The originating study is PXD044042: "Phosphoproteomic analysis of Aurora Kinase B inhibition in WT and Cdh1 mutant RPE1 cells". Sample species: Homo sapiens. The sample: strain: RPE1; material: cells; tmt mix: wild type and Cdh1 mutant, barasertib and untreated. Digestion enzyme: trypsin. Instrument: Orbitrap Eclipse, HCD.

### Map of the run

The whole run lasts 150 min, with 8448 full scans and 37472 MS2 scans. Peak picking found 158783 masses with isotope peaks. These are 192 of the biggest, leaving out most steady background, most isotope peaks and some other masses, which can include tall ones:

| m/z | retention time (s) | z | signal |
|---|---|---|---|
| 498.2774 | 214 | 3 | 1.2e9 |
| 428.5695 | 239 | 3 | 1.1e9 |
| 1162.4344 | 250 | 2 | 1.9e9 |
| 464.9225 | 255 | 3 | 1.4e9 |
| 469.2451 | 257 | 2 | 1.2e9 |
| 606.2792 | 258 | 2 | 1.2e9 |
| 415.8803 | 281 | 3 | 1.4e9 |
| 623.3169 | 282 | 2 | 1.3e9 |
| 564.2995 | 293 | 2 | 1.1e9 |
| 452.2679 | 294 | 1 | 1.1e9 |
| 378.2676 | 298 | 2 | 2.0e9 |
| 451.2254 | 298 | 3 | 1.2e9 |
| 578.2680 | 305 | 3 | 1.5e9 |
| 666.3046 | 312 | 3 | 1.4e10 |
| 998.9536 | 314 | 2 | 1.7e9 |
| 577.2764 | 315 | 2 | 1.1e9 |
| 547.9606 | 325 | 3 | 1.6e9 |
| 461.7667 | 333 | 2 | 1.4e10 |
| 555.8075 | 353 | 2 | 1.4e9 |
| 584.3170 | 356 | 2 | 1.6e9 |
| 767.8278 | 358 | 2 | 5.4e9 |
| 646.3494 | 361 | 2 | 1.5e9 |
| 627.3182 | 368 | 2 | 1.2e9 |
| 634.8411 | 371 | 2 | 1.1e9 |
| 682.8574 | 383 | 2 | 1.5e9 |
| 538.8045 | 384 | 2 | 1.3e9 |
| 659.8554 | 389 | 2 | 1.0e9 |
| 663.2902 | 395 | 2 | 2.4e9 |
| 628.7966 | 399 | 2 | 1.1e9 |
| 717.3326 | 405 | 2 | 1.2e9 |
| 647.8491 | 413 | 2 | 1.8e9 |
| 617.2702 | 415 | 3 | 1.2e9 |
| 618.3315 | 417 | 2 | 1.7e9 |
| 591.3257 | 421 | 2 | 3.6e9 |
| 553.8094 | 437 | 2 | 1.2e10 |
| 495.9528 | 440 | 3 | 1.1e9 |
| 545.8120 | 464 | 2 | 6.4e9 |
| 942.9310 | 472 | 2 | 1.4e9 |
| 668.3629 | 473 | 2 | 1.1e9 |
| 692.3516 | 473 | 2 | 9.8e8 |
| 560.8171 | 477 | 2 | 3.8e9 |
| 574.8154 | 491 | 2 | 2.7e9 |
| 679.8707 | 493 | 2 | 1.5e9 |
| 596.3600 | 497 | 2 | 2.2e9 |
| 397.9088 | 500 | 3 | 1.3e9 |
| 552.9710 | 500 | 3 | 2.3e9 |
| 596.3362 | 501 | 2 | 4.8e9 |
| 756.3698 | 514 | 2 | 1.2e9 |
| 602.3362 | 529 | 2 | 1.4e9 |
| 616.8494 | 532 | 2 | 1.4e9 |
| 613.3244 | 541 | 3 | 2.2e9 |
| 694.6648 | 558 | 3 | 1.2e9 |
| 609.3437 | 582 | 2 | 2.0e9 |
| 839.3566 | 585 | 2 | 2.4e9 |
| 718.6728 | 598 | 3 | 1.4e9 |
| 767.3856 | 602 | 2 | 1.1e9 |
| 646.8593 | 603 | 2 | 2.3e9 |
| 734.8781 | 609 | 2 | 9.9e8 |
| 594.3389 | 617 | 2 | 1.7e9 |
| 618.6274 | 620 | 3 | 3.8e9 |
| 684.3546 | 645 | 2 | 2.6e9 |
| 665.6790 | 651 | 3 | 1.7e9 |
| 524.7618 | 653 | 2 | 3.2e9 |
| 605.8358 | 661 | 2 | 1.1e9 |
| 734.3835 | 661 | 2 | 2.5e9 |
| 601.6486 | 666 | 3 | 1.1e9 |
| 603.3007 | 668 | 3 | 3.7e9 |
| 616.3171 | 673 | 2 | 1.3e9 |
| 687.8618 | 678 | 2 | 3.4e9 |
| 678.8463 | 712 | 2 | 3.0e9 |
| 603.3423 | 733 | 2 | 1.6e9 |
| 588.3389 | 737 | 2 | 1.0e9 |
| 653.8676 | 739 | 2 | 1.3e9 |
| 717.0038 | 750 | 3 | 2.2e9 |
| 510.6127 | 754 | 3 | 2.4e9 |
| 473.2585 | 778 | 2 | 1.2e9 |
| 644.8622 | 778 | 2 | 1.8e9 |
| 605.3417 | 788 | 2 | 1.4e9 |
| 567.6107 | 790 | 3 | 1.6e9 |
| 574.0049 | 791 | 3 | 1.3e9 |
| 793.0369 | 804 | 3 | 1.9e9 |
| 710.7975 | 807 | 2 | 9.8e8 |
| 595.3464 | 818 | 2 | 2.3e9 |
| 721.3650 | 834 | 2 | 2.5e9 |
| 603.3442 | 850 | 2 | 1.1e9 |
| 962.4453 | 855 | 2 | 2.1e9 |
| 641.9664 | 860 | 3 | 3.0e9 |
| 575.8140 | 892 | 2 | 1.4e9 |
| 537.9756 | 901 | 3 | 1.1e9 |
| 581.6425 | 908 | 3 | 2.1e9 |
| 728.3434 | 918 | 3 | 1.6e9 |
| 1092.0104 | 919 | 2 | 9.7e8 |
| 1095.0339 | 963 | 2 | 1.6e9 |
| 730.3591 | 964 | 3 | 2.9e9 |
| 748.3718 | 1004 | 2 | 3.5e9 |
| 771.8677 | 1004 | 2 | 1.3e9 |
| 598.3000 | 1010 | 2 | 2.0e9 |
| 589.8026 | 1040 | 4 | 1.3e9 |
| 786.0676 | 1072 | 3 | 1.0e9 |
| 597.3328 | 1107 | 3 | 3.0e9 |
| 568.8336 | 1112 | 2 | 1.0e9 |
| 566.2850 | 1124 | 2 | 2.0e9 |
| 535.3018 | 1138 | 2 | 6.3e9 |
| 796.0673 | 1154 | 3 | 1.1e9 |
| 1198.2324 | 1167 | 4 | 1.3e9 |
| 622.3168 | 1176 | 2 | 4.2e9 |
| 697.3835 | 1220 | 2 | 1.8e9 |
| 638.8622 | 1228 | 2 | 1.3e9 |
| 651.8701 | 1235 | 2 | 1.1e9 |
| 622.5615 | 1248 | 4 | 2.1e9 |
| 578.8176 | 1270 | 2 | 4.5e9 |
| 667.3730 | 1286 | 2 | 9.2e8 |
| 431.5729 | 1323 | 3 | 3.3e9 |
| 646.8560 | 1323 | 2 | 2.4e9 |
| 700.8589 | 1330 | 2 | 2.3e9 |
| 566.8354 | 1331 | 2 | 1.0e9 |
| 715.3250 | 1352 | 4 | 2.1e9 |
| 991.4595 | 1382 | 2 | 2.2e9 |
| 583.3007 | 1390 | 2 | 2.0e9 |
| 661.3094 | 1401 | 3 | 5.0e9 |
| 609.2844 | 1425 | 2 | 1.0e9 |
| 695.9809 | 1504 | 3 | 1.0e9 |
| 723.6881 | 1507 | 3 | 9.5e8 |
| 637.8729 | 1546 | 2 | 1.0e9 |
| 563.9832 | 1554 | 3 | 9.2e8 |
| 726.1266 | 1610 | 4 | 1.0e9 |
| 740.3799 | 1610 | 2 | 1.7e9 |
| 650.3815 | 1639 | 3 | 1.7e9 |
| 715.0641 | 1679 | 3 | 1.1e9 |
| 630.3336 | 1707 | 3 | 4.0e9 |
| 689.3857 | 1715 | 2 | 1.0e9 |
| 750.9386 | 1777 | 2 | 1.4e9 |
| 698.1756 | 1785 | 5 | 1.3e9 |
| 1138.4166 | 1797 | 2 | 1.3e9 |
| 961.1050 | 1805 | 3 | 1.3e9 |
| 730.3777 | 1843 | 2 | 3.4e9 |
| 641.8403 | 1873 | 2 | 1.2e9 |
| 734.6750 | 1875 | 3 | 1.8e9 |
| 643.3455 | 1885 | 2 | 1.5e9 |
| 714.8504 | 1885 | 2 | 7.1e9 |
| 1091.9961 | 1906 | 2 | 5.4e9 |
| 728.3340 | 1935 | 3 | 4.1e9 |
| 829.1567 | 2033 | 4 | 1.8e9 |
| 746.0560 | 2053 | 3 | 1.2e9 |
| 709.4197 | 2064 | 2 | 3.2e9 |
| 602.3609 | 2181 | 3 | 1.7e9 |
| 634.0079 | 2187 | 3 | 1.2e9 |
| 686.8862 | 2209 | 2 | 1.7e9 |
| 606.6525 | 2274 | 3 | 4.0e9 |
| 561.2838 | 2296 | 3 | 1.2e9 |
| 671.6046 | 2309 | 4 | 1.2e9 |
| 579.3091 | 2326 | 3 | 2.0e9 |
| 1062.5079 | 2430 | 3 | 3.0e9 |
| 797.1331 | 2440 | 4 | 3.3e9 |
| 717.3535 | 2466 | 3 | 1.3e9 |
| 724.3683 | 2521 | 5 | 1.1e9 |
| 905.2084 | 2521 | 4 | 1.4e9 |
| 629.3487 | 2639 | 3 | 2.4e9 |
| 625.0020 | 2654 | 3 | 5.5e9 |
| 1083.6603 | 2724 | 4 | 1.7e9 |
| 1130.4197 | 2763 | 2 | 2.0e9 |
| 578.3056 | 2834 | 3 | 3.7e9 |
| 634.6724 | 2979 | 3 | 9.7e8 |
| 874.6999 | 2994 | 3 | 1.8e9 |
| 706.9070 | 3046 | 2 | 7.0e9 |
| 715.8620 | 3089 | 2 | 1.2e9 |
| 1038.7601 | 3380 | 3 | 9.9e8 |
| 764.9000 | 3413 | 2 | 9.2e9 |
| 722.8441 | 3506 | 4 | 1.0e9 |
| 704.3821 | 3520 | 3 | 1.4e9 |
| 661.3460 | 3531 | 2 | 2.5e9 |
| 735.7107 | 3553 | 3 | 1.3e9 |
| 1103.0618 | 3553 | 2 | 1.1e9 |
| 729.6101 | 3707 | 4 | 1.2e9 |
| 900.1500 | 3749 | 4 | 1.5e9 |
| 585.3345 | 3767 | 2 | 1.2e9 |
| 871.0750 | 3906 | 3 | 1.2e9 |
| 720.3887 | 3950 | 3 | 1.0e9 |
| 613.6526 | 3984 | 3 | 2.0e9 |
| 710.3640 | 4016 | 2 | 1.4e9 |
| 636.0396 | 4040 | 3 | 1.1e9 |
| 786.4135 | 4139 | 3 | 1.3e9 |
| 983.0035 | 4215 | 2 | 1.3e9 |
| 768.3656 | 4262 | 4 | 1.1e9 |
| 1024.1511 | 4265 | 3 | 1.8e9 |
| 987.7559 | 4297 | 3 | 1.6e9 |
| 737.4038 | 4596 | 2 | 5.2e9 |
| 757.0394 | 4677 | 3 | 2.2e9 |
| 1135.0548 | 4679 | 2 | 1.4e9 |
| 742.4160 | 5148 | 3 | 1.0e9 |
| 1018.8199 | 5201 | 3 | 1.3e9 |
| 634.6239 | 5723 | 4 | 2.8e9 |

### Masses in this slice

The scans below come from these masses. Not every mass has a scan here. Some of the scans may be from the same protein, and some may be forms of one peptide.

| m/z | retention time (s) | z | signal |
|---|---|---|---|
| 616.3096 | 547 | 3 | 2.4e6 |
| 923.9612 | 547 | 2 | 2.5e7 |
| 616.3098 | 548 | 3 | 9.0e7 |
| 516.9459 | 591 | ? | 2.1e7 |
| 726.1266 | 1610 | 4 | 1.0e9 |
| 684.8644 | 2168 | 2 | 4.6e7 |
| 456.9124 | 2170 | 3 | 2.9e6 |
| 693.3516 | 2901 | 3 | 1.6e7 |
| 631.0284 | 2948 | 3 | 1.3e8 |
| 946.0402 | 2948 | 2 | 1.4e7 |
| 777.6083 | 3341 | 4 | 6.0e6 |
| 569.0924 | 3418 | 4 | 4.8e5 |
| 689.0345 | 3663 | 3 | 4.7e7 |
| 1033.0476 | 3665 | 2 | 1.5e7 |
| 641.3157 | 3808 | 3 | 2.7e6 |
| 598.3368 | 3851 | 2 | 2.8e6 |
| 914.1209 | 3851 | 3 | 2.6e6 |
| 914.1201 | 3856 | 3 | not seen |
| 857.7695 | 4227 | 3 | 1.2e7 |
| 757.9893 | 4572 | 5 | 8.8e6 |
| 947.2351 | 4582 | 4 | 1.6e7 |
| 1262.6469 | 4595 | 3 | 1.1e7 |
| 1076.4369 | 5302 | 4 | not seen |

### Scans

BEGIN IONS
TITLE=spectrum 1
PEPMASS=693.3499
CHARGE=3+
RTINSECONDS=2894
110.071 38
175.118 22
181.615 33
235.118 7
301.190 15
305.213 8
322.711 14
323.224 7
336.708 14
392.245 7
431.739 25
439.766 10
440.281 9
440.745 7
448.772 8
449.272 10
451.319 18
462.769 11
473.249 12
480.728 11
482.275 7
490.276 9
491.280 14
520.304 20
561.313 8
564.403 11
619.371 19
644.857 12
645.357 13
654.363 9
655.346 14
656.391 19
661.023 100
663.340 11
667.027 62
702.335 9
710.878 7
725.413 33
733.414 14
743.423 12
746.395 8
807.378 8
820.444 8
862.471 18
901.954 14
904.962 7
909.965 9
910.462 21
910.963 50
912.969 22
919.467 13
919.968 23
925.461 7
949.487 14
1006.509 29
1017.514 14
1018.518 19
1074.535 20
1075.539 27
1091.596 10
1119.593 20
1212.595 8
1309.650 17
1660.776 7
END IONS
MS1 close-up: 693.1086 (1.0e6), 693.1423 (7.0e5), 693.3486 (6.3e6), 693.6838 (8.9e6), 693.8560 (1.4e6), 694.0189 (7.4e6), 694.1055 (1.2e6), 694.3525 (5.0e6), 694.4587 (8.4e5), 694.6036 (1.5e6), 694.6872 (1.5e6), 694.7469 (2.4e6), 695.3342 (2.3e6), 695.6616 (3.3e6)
Interpreted peaks: 175.118 -> y1 +R, 490.276 -> y4 +PFA, 561.313 -> y5 +A, 807.378 -> y7 +DM, 1017.514 -> y9 +PL, 1074.535 -> y10 +G, 473.249 -> y4-NH3, 301.190 -> b3-H3PO4^2, 336.708 -> b4-H3PO4^2, 482.275 -> b7-H3PO4^2, 644.857 -> b10-H3PO4^2, 110.071 -> immonium H, 305.213 -> whole tag, 645.357 -> b10-H3PO4^2 iso1, 1075.539 -> y10 iso1
Sequence: [+304.2071]-RAS[+79.9663]APHGPLDMAPFAR
How sure: 99%

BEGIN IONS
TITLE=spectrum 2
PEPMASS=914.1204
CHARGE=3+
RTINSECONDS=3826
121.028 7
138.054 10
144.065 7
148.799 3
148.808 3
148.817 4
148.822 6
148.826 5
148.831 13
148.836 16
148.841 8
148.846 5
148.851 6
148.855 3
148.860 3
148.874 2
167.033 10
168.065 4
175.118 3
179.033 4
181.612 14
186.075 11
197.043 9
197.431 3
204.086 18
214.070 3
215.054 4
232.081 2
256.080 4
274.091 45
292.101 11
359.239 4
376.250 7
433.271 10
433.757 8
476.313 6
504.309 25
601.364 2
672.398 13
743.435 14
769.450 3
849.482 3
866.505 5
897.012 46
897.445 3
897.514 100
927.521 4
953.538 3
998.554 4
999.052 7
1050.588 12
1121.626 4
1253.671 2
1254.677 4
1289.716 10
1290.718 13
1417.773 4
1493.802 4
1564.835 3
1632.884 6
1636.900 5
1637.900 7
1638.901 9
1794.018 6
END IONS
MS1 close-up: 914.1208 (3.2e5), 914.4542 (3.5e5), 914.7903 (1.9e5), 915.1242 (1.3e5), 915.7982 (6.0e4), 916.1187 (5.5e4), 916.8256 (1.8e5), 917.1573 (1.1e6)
Interpreted peaks: 175.118 -> y1 +R, 359.239 -> y3 +LA, 769.450 -> y7, 866.505 -> y8 +P, 433.757 -> y8^2, 953.538 -> y9 +S, 1050.588 -> y10 +P, 1289.716 -> y13 +PAA, 1417.773 -> y15 +GA, 376.250 -> b1 +[+304.2071]-A, 433.271 -> b2 +G, 504.309 -> b3 +A, 601.364 -> b4 +P, 672.398 -> b5 +A, 743.435 -> b6 +A, 927.521 -> b8 +PS, 1121.626 -> b10 +PP, 849.482 -> y8-NH3, 476.313 -> a3, 138.054 -> HexNAc fragment oxonium, 144.065 -> HexNAc fragment oxonium, 168.065 -> HexNAc-2H2O oxonium, 186.075 -> HexNAc-H2O oxonium, 204.086 -> HexNAc oxonium, 274.091 -> NeuAc-H2O oxonium, 292.101 -> NeuAc oxonium, 897.012 -> Y0^2, 998.554 -> Y1^2, 999.052 -> Y1^2 iso1, 1290.718 -> y13 iso1
Sequence: [+304.2071]-AGAPAAPS[+947.3230]PPALELAR
How sure: 90%

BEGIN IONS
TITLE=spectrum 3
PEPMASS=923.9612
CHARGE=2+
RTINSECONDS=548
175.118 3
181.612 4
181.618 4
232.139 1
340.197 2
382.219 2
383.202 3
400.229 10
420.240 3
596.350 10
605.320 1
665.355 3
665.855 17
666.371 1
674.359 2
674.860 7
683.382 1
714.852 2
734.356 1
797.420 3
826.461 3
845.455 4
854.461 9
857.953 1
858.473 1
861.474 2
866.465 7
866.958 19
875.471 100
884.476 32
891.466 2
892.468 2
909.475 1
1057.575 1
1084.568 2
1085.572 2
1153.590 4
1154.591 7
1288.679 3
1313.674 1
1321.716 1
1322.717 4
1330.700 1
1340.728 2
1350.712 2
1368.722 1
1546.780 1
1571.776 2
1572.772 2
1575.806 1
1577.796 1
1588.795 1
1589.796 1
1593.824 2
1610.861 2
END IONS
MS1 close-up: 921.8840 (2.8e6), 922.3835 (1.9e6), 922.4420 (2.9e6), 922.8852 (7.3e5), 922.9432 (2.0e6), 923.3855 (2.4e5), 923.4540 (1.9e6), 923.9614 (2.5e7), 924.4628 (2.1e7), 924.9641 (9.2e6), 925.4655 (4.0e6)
Interpreted peaks: 175.118 -> y1 +R, 232.139 -> y2 +G, 400.229 -> y4 +PA, 596.350 -> y6 +PV, 420.240 -> b1 +[+304.2071]-D, 605.320 -> b4 +AGG, 858.473 -> b6 +PR, 1084.568 -> b8 +PE, 382.219 -> y4-H2O, 383.202 -> y4-NH3, 891.466 -> y9-H3PO4, 665.355 -> y14-H3PO4^2, 1153.590 -> b9-H3PO4, 892.468 -> y9-H3PO4 iso1, 1085.572 -> b8 iso1
Sequence: [+304.2071]-DAGGPRPES[+79.9663]PVPAGR
How sure: 90%

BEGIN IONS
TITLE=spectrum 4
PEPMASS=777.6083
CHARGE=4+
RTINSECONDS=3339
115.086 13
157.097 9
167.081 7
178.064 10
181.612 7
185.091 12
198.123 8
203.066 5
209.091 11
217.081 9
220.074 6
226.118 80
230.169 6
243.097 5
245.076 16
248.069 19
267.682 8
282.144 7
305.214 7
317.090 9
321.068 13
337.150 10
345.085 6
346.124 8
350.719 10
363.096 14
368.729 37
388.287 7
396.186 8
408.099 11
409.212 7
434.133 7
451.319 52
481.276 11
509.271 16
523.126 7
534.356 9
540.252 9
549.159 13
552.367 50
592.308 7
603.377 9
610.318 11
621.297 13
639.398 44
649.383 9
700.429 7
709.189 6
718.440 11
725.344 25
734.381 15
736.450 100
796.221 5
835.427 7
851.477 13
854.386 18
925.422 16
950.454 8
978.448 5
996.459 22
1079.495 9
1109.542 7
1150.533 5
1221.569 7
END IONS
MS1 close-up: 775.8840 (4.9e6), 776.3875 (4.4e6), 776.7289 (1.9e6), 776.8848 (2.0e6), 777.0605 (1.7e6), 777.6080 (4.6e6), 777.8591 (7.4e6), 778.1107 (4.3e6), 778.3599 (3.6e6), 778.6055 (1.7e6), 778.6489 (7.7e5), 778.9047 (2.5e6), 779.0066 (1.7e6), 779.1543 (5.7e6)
Interpreted peaks: 451.319 -> y1 +K[+304.2071], 552.367 -> y2 +T, 639.398 -> y3 +S, 736.450 -> y4 +P, 368.729 -> y4^2, 851.477 -> y5 +D, 243.097 -> b2 +[+42.0106]-AE, 534.356 -> y2-H2O, 267.682 -> y2-H2O^2, 718.440 -> y4-H2O, 282.144 -> internal PPS, 345.085 -> internal C[+57.0215]SD-H2O, 346.124 -> internal TDE, 363.096 -> internal C[+57.0215]SD, 396.186 -> internal PPSGG, 408.099 -> internal SC[+57.0215]C[+57.0215], 434.133 -> internal C[+57.0215]SDA, 509.271 -> internal PPSGGL, 523.126 -> internal C[+57.0215]C[+57.0215]SD, 305.214 -> whole tag
Sequence: [+42.0106]-AEPQPPSGGLTDEAALSC[+57.0215]C[+57.0215]SDADPSTK[+304.2071]
How sure: 60%

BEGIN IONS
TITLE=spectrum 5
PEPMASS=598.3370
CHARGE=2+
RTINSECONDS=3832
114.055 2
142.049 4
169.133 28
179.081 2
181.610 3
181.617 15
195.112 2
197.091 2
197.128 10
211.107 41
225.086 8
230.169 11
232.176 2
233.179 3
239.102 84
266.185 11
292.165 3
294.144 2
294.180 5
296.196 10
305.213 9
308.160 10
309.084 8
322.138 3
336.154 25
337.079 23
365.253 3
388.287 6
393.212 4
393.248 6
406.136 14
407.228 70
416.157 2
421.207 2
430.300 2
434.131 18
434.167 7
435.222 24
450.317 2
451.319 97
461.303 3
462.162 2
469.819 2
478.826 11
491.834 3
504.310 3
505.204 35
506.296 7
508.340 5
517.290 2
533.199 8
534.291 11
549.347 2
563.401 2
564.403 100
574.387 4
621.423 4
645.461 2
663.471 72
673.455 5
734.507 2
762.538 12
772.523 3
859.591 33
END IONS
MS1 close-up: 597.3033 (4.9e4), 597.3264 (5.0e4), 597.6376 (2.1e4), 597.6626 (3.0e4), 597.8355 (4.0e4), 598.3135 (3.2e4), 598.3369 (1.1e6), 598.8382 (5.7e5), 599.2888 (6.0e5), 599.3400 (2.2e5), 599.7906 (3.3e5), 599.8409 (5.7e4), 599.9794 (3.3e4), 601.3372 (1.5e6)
Interpreted peaks: -
Sequence: unidentified

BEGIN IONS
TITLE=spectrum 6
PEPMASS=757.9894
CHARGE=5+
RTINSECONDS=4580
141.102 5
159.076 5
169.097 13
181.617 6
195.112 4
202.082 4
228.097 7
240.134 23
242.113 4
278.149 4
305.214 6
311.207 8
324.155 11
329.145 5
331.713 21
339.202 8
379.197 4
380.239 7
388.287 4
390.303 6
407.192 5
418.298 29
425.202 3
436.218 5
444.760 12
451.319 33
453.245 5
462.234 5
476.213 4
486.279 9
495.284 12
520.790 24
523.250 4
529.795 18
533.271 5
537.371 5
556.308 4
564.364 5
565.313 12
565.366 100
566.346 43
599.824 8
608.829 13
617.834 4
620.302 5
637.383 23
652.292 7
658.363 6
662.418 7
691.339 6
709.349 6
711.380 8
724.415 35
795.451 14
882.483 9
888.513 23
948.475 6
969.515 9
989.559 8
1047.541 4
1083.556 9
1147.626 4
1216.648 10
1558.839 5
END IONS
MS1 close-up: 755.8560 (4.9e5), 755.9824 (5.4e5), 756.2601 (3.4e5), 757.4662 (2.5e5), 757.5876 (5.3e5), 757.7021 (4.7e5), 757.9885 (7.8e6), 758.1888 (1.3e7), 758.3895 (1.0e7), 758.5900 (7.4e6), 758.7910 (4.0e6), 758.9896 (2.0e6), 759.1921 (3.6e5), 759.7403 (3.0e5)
Interpreted peaks: 451.319 -> y1 +K[+304.2071], 566.346 -> y2 +D, 637.383 -> y3 +A, 724.415 -> y4 +S, 795.451 -> y5 +A, 882.483 -> y6 +S, 969.515 -> y7 +S, 1083.556 -> y8 +N, 711.380 -> y12^2, 418.298 -> b1 +[+304.2071]-I, 565.366 -> b2 +F, 662.418 -> b3 +P, 888.513 -> b5 +PE, 989.559 -> b6 +T, 1216.648 -> b9-H3PO4, 1558.839 -> b13-H3PO4, 390.303 -> a1, 537.371 -> a2, 141.102 -> internal AP-CO, 159.076 -> internal AS, 169.097 -> internal AP, 195.112 -> internal PP, 202.082 -> internal NS, 240.134 -> internal APA, 324.155 -> internal PPE, 339.202 -> internal PAAV, 379.197 -> internal PPPS, 425.202 -> internal PPET, 453.245 -> internal PAAVN, 305.214 -> whole tag
Sequence: [+304.2071]-IFPPETS[+79.9663]ASVAATPPPSTASAPAAVNSSASADK[+304.2071]
How sure: 85%
Alternative assignments: [+304.2071]-IFPPETSAS[+79.9663]VAATPPPSTASAPAAVNSSASADK[+304.2071] (5%)
These differ only in where the modification sits.

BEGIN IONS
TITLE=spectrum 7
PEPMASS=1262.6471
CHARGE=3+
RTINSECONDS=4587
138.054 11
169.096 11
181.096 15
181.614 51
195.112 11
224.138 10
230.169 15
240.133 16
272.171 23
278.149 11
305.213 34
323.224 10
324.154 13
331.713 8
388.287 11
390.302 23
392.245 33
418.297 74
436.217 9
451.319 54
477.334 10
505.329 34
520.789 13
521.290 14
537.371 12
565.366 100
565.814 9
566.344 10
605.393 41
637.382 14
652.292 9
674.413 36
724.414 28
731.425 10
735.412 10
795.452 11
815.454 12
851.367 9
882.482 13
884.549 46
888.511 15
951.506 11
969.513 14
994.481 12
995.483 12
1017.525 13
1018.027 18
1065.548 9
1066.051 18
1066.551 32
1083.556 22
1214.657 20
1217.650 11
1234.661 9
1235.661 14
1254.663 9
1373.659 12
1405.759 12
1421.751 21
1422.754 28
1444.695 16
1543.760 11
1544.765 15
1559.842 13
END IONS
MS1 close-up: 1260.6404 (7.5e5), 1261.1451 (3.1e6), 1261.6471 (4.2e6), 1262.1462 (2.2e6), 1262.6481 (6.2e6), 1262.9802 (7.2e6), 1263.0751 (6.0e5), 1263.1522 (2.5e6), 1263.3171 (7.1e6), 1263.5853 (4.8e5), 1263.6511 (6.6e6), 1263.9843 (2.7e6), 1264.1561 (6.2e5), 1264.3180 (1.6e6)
Same neutral mass as scan 6, at another charge and at about the same time. A modification may sit on another residue here, which would move the fragments between the two sites. The peaks in common include scan 6's y1, y2, y3, y4, y5, y6, y7 and y8.
Interpreted peaks: 451.319 -> y1 +K[+304.2071], 566.344 -> y2 +D, 637.382 -> y3 +A, 724.414 -> y4 +S, 795.452 -> y5 +A, 882.482 -> y6 +S, 969.513 -> y7 +S, 1083.556 -> y8 +N, 1421.751 -> y12, 1065.548 -> y20^2, 418.297 -> b1 +[+304.2071]-I, 565.366 -> b2 +F, 888.511 -> b5 +PPE, 1234.661 -> b9, 951.506 -> y7-H2O, 1235.661 -> y10-H2O, 390.302 -> a1, 537.371 -> a2, 240.133 -> internal APA, 324.154 -> internal PPE, 305.213 -> whole tag, 1066.051 -> y20^2 iso1, 1066.551 -> y20^2 iso2, 1422.754 -> y12 iso1
Sequence: [+304.2071]-IFPPETSASVAAT[+79.9663]PPPSTASAPAAVNSSASADK[+304.2071]
How sure: 55%
Alternative assignments: [+304.2071]-IFPPETSASVAATPPPS[+79.9663]TASAPAAVNSSASADK[+304.2071] (10%); [+304.2071]-IFPPETSASVAATPPPSTAS[+79.9663]APAAVNSSASADK[+304.2071] (10%); [+304.2071]-IFPPETSASVAATPPPST[+79.9663]ASAPAAVNSSASADK[+304.2071] (5%)
These differ only in where the modification sits.

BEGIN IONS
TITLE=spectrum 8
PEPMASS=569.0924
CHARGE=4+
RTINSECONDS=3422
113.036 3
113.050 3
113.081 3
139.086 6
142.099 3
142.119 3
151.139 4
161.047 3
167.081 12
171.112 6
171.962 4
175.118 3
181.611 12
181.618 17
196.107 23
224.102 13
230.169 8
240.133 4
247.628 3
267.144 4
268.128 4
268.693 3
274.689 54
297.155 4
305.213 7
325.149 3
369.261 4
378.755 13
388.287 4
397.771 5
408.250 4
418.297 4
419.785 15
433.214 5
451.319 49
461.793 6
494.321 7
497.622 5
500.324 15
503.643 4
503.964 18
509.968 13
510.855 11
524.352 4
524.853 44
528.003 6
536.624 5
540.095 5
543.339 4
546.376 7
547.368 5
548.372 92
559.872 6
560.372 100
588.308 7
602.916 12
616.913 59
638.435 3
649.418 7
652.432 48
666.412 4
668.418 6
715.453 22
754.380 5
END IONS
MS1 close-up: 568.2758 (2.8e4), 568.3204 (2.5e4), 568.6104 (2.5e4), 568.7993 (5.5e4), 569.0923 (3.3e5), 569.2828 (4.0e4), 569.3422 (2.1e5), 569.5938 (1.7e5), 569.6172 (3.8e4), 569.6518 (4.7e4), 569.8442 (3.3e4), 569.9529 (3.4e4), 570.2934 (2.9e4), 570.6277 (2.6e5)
Interpreted peaks: 451.319 -> y1 +K[+304.2071], 548.372 -> y2 +P, 274.689 -> y2^2, 649.418 -> y3 +T, 369.261 -> b1^2 +[+304.2071]-K[+304.2071], 419.785 -> b2^2 +T, 524.853 -> b4^2 +PL, 560.372 -> b5^2 +A, 616.913 -> b6^2 +L, 652.432 -> b7^2 +A, 408.250 -> y5-H3PO4^2, 715.453 -> b9-H3PO4^2, 305.213 -> whole tag
Sequence: [+304.2071]-K[+304.2071]TPLALAGS[+79.9663]PTPK[+304.2071]
How sure: 98%

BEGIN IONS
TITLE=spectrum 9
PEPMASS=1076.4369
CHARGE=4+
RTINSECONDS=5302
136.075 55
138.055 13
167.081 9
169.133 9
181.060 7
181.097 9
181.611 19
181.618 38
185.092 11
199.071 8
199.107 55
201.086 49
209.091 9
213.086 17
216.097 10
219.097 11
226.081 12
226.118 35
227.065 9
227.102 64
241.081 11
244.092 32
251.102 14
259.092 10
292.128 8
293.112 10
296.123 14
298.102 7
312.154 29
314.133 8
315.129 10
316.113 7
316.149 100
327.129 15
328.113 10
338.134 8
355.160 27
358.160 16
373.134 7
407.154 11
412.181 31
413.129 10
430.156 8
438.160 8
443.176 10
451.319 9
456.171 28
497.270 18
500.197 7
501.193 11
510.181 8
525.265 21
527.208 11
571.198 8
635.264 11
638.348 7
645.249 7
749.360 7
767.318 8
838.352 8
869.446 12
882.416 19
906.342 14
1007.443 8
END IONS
Interpreted peaks: -
Sequence: unassigned

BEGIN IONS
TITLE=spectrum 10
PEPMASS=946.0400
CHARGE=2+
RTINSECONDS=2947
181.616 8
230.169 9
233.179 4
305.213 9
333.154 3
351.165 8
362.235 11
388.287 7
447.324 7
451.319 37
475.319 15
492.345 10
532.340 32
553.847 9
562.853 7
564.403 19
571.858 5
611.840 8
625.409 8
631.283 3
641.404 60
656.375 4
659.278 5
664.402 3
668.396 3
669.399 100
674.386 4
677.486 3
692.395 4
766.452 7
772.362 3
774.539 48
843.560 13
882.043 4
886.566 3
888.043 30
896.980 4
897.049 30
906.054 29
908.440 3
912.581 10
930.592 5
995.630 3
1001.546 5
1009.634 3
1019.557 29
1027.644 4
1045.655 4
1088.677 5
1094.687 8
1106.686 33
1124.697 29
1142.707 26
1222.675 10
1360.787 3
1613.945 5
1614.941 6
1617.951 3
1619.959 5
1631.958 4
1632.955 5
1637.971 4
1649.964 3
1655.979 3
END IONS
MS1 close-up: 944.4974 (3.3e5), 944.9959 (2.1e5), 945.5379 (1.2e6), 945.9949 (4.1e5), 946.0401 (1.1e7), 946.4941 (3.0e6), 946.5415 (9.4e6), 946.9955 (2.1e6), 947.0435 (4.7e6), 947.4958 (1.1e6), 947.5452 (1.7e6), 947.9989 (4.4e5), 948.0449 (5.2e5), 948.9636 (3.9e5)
Interpreted peaks: 451.319 -> y1 +K[+304.2071], 564.403 -> y2 +L, 677.486 -> y3 +L, 774.539 -> y4 +P, 1222.675 -> y8, 611.840 -> y8^2, 362.235 -> b1 +[+304.2071]-G, 475.319 -> b2 +L, 532.340 -> b3 +G, 669.399 -> b4 +H, 766.452 -> b5 +P, 843.560 -> y5-H3PO4, 930.592 -> y6-H3PO4, 1027.644 -> y7-H3PO4, 1124.697 -> y8-H3PO4, 562.853 -> y8-H3PO4^2, 1019.557 -> b8-H3PO4, 447.324 -> a2, 641.404 -> a4, 897.049 -> parent-H3PO4^2, 659.278 -> internal PPSS[+79.9663]PL, 305.213 -> whole tag
Sequence: [+304.2071]-GLGHPPSS[+79.9663]PLLK[+304.2071]
How sure: 95%

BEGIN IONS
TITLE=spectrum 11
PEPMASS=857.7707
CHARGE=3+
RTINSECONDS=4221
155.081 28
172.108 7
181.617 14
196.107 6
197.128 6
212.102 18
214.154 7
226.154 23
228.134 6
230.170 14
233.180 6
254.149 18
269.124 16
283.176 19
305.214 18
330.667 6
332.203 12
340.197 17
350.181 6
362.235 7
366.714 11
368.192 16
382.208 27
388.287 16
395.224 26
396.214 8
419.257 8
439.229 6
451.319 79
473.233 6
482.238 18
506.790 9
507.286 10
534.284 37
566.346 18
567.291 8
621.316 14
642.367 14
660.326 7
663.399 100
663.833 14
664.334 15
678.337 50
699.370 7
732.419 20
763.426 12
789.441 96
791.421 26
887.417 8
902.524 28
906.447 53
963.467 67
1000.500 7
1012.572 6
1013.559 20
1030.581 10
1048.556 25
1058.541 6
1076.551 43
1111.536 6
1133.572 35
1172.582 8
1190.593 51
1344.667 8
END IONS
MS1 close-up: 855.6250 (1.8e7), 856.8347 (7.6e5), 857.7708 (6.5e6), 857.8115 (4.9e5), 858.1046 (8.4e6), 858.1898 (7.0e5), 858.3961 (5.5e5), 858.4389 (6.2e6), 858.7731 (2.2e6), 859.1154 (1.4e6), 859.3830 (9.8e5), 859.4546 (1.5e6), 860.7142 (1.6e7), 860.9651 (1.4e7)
Interpreted peaks: 451.319 -> y1 +K[+304.2071], 566.346 -> y2 +D, 663.399 -> y3 +P, 332.203 -> y3^2, 887.417 -> y5 +GS[+79.9663], 1000.500 -> y6 +L, 362.235 -> b1 +[+304.2071]-G, 419.257 -> b2 +G, 534.284 -> b3 +D, 621.316 -> b4 +S, 678.337 -> b5 +G, 791.421 -> b6 +L, 906.447 -> b7 +D, 963.467 -> b8 +G, 1076.551 -> b9 +L, 1133.572 -> b10 +G, 1190.593 -> b11 +G, 1344.667 -> b13 +PG, 732.419 -> y4-H3PO4, 366.714 -> y4-H3PO4^2, 789.441 -> y5-H3PO4, 395.224 -> y5-H3PO4^2, 902.524 -> y6-H3PO4, 1030.581 -> y7-H3PO4, 1111.536 -> y7-NH3, 642.367 -> y10-H3PO4^2, 660.326 -> b5-H2O, 1058.541 -> b9-H2O, 1172.582 -> b11-H2O, 763.426 -> a6, 1048.556 -> a9, 155.081 -> internal GP, 212.102 -> internal GGP, 228.134 -> internal VQ, 254.149 -> internal PGV, 269.124 -> internal GGPG, 382.208 -> internal PGVQ, 305.214 -> whole tag
Sequence: [+304.2071]-GGDSGLDGLGGPGVQLGS[+79.9663]PDK[+304.2071]
How sure: 99%

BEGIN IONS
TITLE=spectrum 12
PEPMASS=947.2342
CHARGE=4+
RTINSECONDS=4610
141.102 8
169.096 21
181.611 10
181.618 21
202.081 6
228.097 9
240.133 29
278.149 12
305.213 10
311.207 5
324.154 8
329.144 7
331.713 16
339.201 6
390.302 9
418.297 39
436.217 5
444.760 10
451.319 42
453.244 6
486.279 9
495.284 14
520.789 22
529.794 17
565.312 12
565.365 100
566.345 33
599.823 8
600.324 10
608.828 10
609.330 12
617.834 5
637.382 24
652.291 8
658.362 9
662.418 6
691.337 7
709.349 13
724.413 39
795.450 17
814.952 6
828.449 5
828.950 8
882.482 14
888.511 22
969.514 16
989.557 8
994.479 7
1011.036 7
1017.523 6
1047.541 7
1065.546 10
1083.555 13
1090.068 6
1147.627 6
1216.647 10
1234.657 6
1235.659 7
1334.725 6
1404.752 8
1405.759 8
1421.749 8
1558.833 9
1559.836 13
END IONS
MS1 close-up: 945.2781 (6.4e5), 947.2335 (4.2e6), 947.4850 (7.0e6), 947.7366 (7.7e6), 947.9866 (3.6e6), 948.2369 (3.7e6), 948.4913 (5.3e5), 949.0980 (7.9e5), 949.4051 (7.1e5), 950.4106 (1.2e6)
Interpreted peaks: 451.319 -> y1 +K[+304.2071], 566.345 -> y2 +D, 637.382 -> y3 +A, 724.413 -> y4 +S, 795.450 -> y5 +A, 882.482 -> y6 +S, 969.514 -> y7 +S, 1083.555 -> y8 +N, 1421.749 -> y12, 1065.546 -> y20^2, 418.297 -> b1 +[+304.2071]-I, 565.365 -> b2 +F, 662.418 -> b3 +P, 888.511 -> b5 +PE, 989.557 -> b6 +T, 1147.627 -> b8 +SA, 1234.657 -> b9 +S, 1404.752 -> b11 +VA, 1235.659 -> y10-H2O, 1216.647 -> b9-H2O, 1558.833 -> b13-H3PO4, 390.302 -> a1, 141.102 -> internal AP-CO, 169.096 -> internal AP, 202.081 -> internal NS, 240.133 -> internal APA, 324.154 -> internal PPE, 339.201 -> internal PAAV, 453.244 -> internal PAAVN, 305.213 -> whole tag, 1405.759 -> b11 iso1, 1559.836 -> b13-H3PO4 iso1
Sequence: [+304.2071]-IFPPETSASVAAT[+79.9663]PPPSTASAPAAVNSSASADK[+304.2071]
How sure: 45%
Alternative assignments: [+304.2071]-IFPPETS[+79.9663]ASVAATPPPSTASAPAAVNSSASADK[+304.2071] (35%)
These differ only in where the modification sits.

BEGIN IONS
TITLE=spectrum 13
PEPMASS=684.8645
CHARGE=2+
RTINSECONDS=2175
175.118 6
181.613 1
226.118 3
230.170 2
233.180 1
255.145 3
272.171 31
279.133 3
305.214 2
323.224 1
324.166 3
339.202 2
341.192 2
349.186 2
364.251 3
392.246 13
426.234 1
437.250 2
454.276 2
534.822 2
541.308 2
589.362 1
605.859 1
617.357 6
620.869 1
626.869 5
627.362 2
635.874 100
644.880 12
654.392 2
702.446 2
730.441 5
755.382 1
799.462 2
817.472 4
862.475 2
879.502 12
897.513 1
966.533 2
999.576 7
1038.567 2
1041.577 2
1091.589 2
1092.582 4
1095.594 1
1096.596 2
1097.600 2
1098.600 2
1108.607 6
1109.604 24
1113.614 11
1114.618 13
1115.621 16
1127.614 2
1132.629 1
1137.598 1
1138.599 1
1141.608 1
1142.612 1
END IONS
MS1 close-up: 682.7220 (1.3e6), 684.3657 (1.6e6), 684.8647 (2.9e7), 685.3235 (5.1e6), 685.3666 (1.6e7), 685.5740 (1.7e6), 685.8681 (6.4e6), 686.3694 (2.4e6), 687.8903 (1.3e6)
Interpreted peaks: 175.118 -> y1 +R, 272.171 -> y2 +P, 392.246 -> b1 +[+304.2071]-S, 617.357 -> b3 +PQ, 730.441 -> b4 +L, 817.472 -> b5 +S, 255.145 -> y2-NH3, 341.192 -> y3-H3PO4, 454.276 -> y4-H3PO4, 541.308 -> y5-H3PO4, 654.392 -> y6-H3PO4, 879.502 -> y8-H3PO4, 799.462 -> b5-H2O, 999.576 -> b7-H3PO4, 364.251 -> a1, 589.362 -> a3, 702.446 -> a4, 635.874 -> parent-H3PO4^2, 226.118 -> internal PQ, 339.202 -> internal PQL, 426.234 -> internal PQLS, 305.214 -> whole tag
Sequence: [+304.2071]-SPQLSLS[+79.9663]PR
How sure: 99%

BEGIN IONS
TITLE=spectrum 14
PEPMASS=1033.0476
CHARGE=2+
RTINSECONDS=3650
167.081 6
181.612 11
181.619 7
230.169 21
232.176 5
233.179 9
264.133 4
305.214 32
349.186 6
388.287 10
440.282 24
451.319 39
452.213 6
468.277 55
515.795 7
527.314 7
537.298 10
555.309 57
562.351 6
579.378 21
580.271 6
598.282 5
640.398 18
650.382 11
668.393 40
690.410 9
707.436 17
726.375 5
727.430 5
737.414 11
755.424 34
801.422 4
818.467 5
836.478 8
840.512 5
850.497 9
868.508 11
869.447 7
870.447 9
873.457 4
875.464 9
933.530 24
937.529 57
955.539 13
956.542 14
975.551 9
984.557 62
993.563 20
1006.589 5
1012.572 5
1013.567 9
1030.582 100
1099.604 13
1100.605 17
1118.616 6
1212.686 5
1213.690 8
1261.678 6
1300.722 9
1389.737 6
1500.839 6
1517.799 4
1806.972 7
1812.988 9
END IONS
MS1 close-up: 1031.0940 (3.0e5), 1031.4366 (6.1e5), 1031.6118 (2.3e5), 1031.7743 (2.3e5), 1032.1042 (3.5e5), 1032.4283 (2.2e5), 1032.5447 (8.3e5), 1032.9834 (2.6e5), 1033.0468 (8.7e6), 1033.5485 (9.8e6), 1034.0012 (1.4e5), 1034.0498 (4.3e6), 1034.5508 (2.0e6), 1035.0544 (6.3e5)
Interpreted peaks: 451.319 -> y1 +K[+304.2071], 579.378 -> y2 +Q, 707.436 -> y3 +Q, 836.478 -> y4 +E, 933.530 -> y5 +P, 1030.582 -> y6 +P, 515.795 -> y6^2, 468.277 -> b1 +[+304.2071]-Y, 555.309 -> b2 +S, 668.393 -> b3 +I, 755.424 -> b4 +S, 868.508 -> b5 +L, 562.351 -> y2-NH3, 690.410 -> y3-NH3, 818.467 -> y4-H2O, 1012.572 -> y6-H2O, 1099.604 -> y7-H3PO4, 1212.686 -> y8-H3PO4, 537.298 -> b2-H2O, 650.382 -> b3-H2O, 737.414 -> b4-H2O, 850.497 -> b5-H2O, 937.529 -> b6-H3PO4, 440.282 -> a1, 527.314 -> a2, 640.398 -> a3, 727.430 -> a4, 840.512 -> a5, 452.213 -> internal PPEQ, 580.271 -> internal PPEQQ, 305.214 -> whole tag, 1100.605 -> y7-H3PO4 iso1
Sequence: [+304.2071]-YSISLS[+79.9663]PPEQQK[+304.2071]
How sure: 99%

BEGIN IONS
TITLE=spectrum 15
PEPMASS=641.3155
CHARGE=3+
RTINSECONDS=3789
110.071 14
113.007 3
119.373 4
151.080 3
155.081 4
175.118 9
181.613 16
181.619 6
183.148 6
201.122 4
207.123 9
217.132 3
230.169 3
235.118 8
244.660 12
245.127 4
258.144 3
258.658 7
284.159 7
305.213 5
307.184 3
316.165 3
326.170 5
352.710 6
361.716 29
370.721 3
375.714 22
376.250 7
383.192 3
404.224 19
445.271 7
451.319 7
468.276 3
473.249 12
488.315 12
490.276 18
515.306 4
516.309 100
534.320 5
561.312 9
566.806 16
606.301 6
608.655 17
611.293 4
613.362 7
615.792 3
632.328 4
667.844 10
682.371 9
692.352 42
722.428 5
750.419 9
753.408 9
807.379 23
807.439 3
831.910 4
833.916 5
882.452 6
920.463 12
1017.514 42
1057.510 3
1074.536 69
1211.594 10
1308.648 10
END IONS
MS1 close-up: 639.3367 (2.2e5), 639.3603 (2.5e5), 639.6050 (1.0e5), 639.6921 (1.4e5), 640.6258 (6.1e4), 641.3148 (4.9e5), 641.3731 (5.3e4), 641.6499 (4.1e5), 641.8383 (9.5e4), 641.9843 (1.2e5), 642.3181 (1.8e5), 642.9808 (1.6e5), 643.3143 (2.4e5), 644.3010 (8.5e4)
Against scan 1, this peptide measures about 156.10 Da lighter. Shared peaks include scan 1's y1, y4, y5, y7, y9 and y10.
Interpreted peaks: 175.118 -> y1 +R, 490.276 -> y4 +PFA, 561.312 -> y5 +A, 692.352 -> y6 +M, 807.379 -> y7 +D, 920.463 -> y8 +L, 1017.514 -> y9 +P, 1074.536 -> y10 +G, 1211.594 -> y11 +H, 606.301 -> y11^2, 1308.648 -> y12 +P, 376.250 -> b1 +[+304.2071]-A, 615.792 -> b9^2, 473.249 -> y4-NH3, 1057.510 -> y10-NH3, 445.271 -> b2-H3PO4, 516.309 -> b3-H3PO4, 613.362 -> b4-H3PO4, 750.419 -> b5-H3PO4, 375.714 -> b5-H3PO4^2, 807.439 -> b6-H3PO4, 404.224 -> b6-H3PO4^2, 566.806 -> b9-H3PO4^2, 632.328 -> b10-H3PO4^2, 667.844 -> b11-H3PO4^2, 608.655 -> parent-H3PO4^3, 155.081 -> internal GP, 207.123 -> internal PH-CO, 217.132 -> internal PF-CO, 235.118 -> internal PH, 245.127 -> internal PF, 316.165 -> internal APF, 326.170 -> internal PLD, 383.192 -> internal GPLD, 110.071 -> immonium H, 305.213 -> whole tag
Sequence: [+304.2071]-AS[+79.9663]APHGPLDMAPFAR
How sure: 99%

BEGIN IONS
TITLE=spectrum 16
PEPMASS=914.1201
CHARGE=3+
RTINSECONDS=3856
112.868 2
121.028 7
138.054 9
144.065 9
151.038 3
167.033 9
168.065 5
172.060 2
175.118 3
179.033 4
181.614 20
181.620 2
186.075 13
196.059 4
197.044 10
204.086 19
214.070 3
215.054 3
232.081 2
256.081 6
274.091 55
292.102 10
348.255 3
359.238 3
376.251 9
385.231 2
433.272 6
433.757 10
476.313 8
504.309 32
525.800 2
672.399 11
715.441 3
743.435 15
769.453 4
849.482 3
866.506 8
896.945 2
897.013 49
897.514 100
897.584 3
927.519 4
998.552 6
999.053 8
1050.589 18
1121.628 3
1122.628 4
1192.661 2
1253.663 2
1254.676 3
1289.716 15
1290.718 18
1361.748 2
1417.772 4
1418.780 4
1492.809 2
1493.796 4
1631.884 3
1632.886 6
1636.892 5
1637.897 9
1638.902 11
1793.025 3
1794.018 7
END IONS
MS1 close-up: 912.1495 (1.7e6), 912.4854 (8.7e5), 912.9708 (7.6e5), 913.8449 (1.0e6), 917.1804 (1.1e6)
Interpreted peaks: 175.118 -> y1 +R, 359.238 -> y3 +LA, 769.453 -> y7, 385.231 -> y7^2, 866.506 -> y8 +P, 433.757 -> y8^2, 1050.589 -> y10 +PS, 525.800 -> y10^2, 1289.716 -> y13 +PAA, 1417.772 -> y15 +GA, 376.251 -> b1 +[+304.2071]-A, 433.272 -> b2 +G, 504.309 -> b3 +A, 672.399 -> b5 +PA, 743.435 -> b6 +A, 927.519 -> b8 +PS, 1121.628 -> b10 +PP, 1192.661 -> b11 +A, 849.482 -> y8-NH3, 348.255 -> a1, 476.313 -> a3, 715.441 -> a6, 138.054 -> HexNAc fragment oxonium, 144.065 -> HexNAc fragment oxonium, 168.065 -> HexNAc-2H2O oxonium, 186.075 -> HexNAc-H2O oxonium, 204.086 -> HexNAc oxonium, 274.091 -> NeuAc-H2O oxonium, 292.102 -> NeuAc oxonium, 897.013 -> Y0^2, 998.552 -> Y1^2, 1793.025 -> Y0, 897.514 -> Y0^2 iso1, 999.053 -> Y1^2 iso1, 1122.628 -> b10 iso1, 1290.718 -> y13 iso1, 1418.780 -> y15 iso1
Sequence: [+304.2071]-AGAPAAPS[+947.3230]PPALELAR
How sure: 90%

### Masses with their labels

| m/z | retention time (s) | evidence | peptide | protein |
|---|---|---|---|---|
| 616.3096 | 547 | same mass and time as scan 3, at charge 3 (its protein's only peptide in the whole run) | [+304.2071]-DAGGPRPES[+79.9663]PVPAGR | PTDSS2 (rests on one peptide) |
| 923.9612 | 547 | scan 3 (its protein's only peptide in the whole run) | [+304.2071]-DAGGPRPES[+79.9663]PVPAGR | PTDSS2 (rests on one peptide) |
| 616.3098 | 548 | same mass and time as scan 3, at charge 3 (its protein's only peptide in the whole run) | [+304.2071]-DAGGPRPES[+79.9663]PVPAGR | PTDSS2 (rests on one peptide) |
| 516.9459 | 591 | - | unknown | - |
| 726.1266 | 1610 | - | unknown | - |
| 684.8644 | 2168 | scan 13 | [+304.2071]-SPQLSLS[+79.9663]PR | WIZ |
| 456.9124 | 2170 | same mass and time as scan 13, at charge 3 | [+304.2071]-SPQLSLS[+79.9663]PR | WIZ |
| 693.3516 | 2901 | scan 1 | [+304.2071]-RAS[+79.9663]APHGPLDMAPFAR | PHETA1 |
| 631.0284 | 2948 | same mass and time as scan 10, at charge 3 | [+304.2071]-GLGHPPSS[+79.9663]PLLK[+304.2071] | WIZ |
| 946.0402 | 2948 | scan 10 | [+304.2071]-GLGHPPSS[+79.9663]PLLK[+304.2071] | WIZ |
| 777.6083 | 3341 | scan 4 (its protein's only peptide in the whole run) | [+42.0106]-AEPQPPSGGLTDEAALSC[+57.0215]C[+57.0215]SDADPSTK[+304.2071] (uncertain) | GLO1, if the peptide is right (rests on one peptide) |
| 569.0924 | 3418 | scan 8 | [+304.2071]-K[+304.2071]TPLALAGS[+79.9663]PTPK[+304.2071] | WIZ |
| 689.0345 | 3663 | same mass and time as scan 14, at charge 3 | [+304.2071]-YSISLS[+79.9663]PPEQQK[+304.2071] | ACAP2 |
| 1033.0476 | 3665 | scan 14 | [+304.2071]-YSISLS[+79.9663]PPEQQK[+304.2071] | ACAP2 |
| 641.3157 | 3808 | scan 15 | [+304.2071]-AS[+79.9663]APHGPLDMAPFAR | PHETA1 |
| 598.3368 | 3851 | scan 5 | unknown | - |
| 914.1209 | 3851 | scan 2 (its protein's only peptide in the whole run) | [+304.2071]-AGAPAAPS[+947.3230]PPALELAR | XXYLT1 (rests on one peptide) |
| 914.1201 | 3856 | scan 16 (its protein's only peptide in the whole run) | [+304.2071]-AGAPAAPS[+947.3230]PPALELAR | XXYLT1 (rests on one peptide) |
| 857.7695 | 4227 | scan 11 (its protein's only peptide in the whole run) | [+304.2071]-GGDSGLDGLGGPGVQLGS[+79.9663]PDK[+304.2071] | PYGO1 (rests on one peptide) |
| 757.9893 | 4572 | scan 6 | [+304.2071]-IFPPETS[+79.9663]ASVAATPPPSTASAPAAVNSSASADK[+304.2071] (site uncertain) | PARP1 |
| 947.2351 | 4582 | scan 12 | [+304.2071]-IFPPETSASVAAT[+79.9663]PPPSTASAPAAVNSSASADK[+304.2071] (only a guess) | PARP1, if the peptide is right |
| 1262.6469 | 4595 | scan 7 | [+304.2071]-IFPPETSASVAAT[+79.9663]PPPSTASAPAAVNSSASADK[+304.2071] (site uncertain) | PARP1 |
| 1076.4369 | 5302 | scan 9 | unknown | - |

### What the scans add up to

- Scans 1 and 15: 2 peptides of Sesquipedalian-1 (PHETA1, Q8N4B1). These scans cover residues 211-226 of its 249 residues.
- Scans 8, 10 and 13: 3 peptides of Protein Wiz (WIZ, O95785). These scans cover residues 976-1000 and 1006-1014 of its 1651 residues.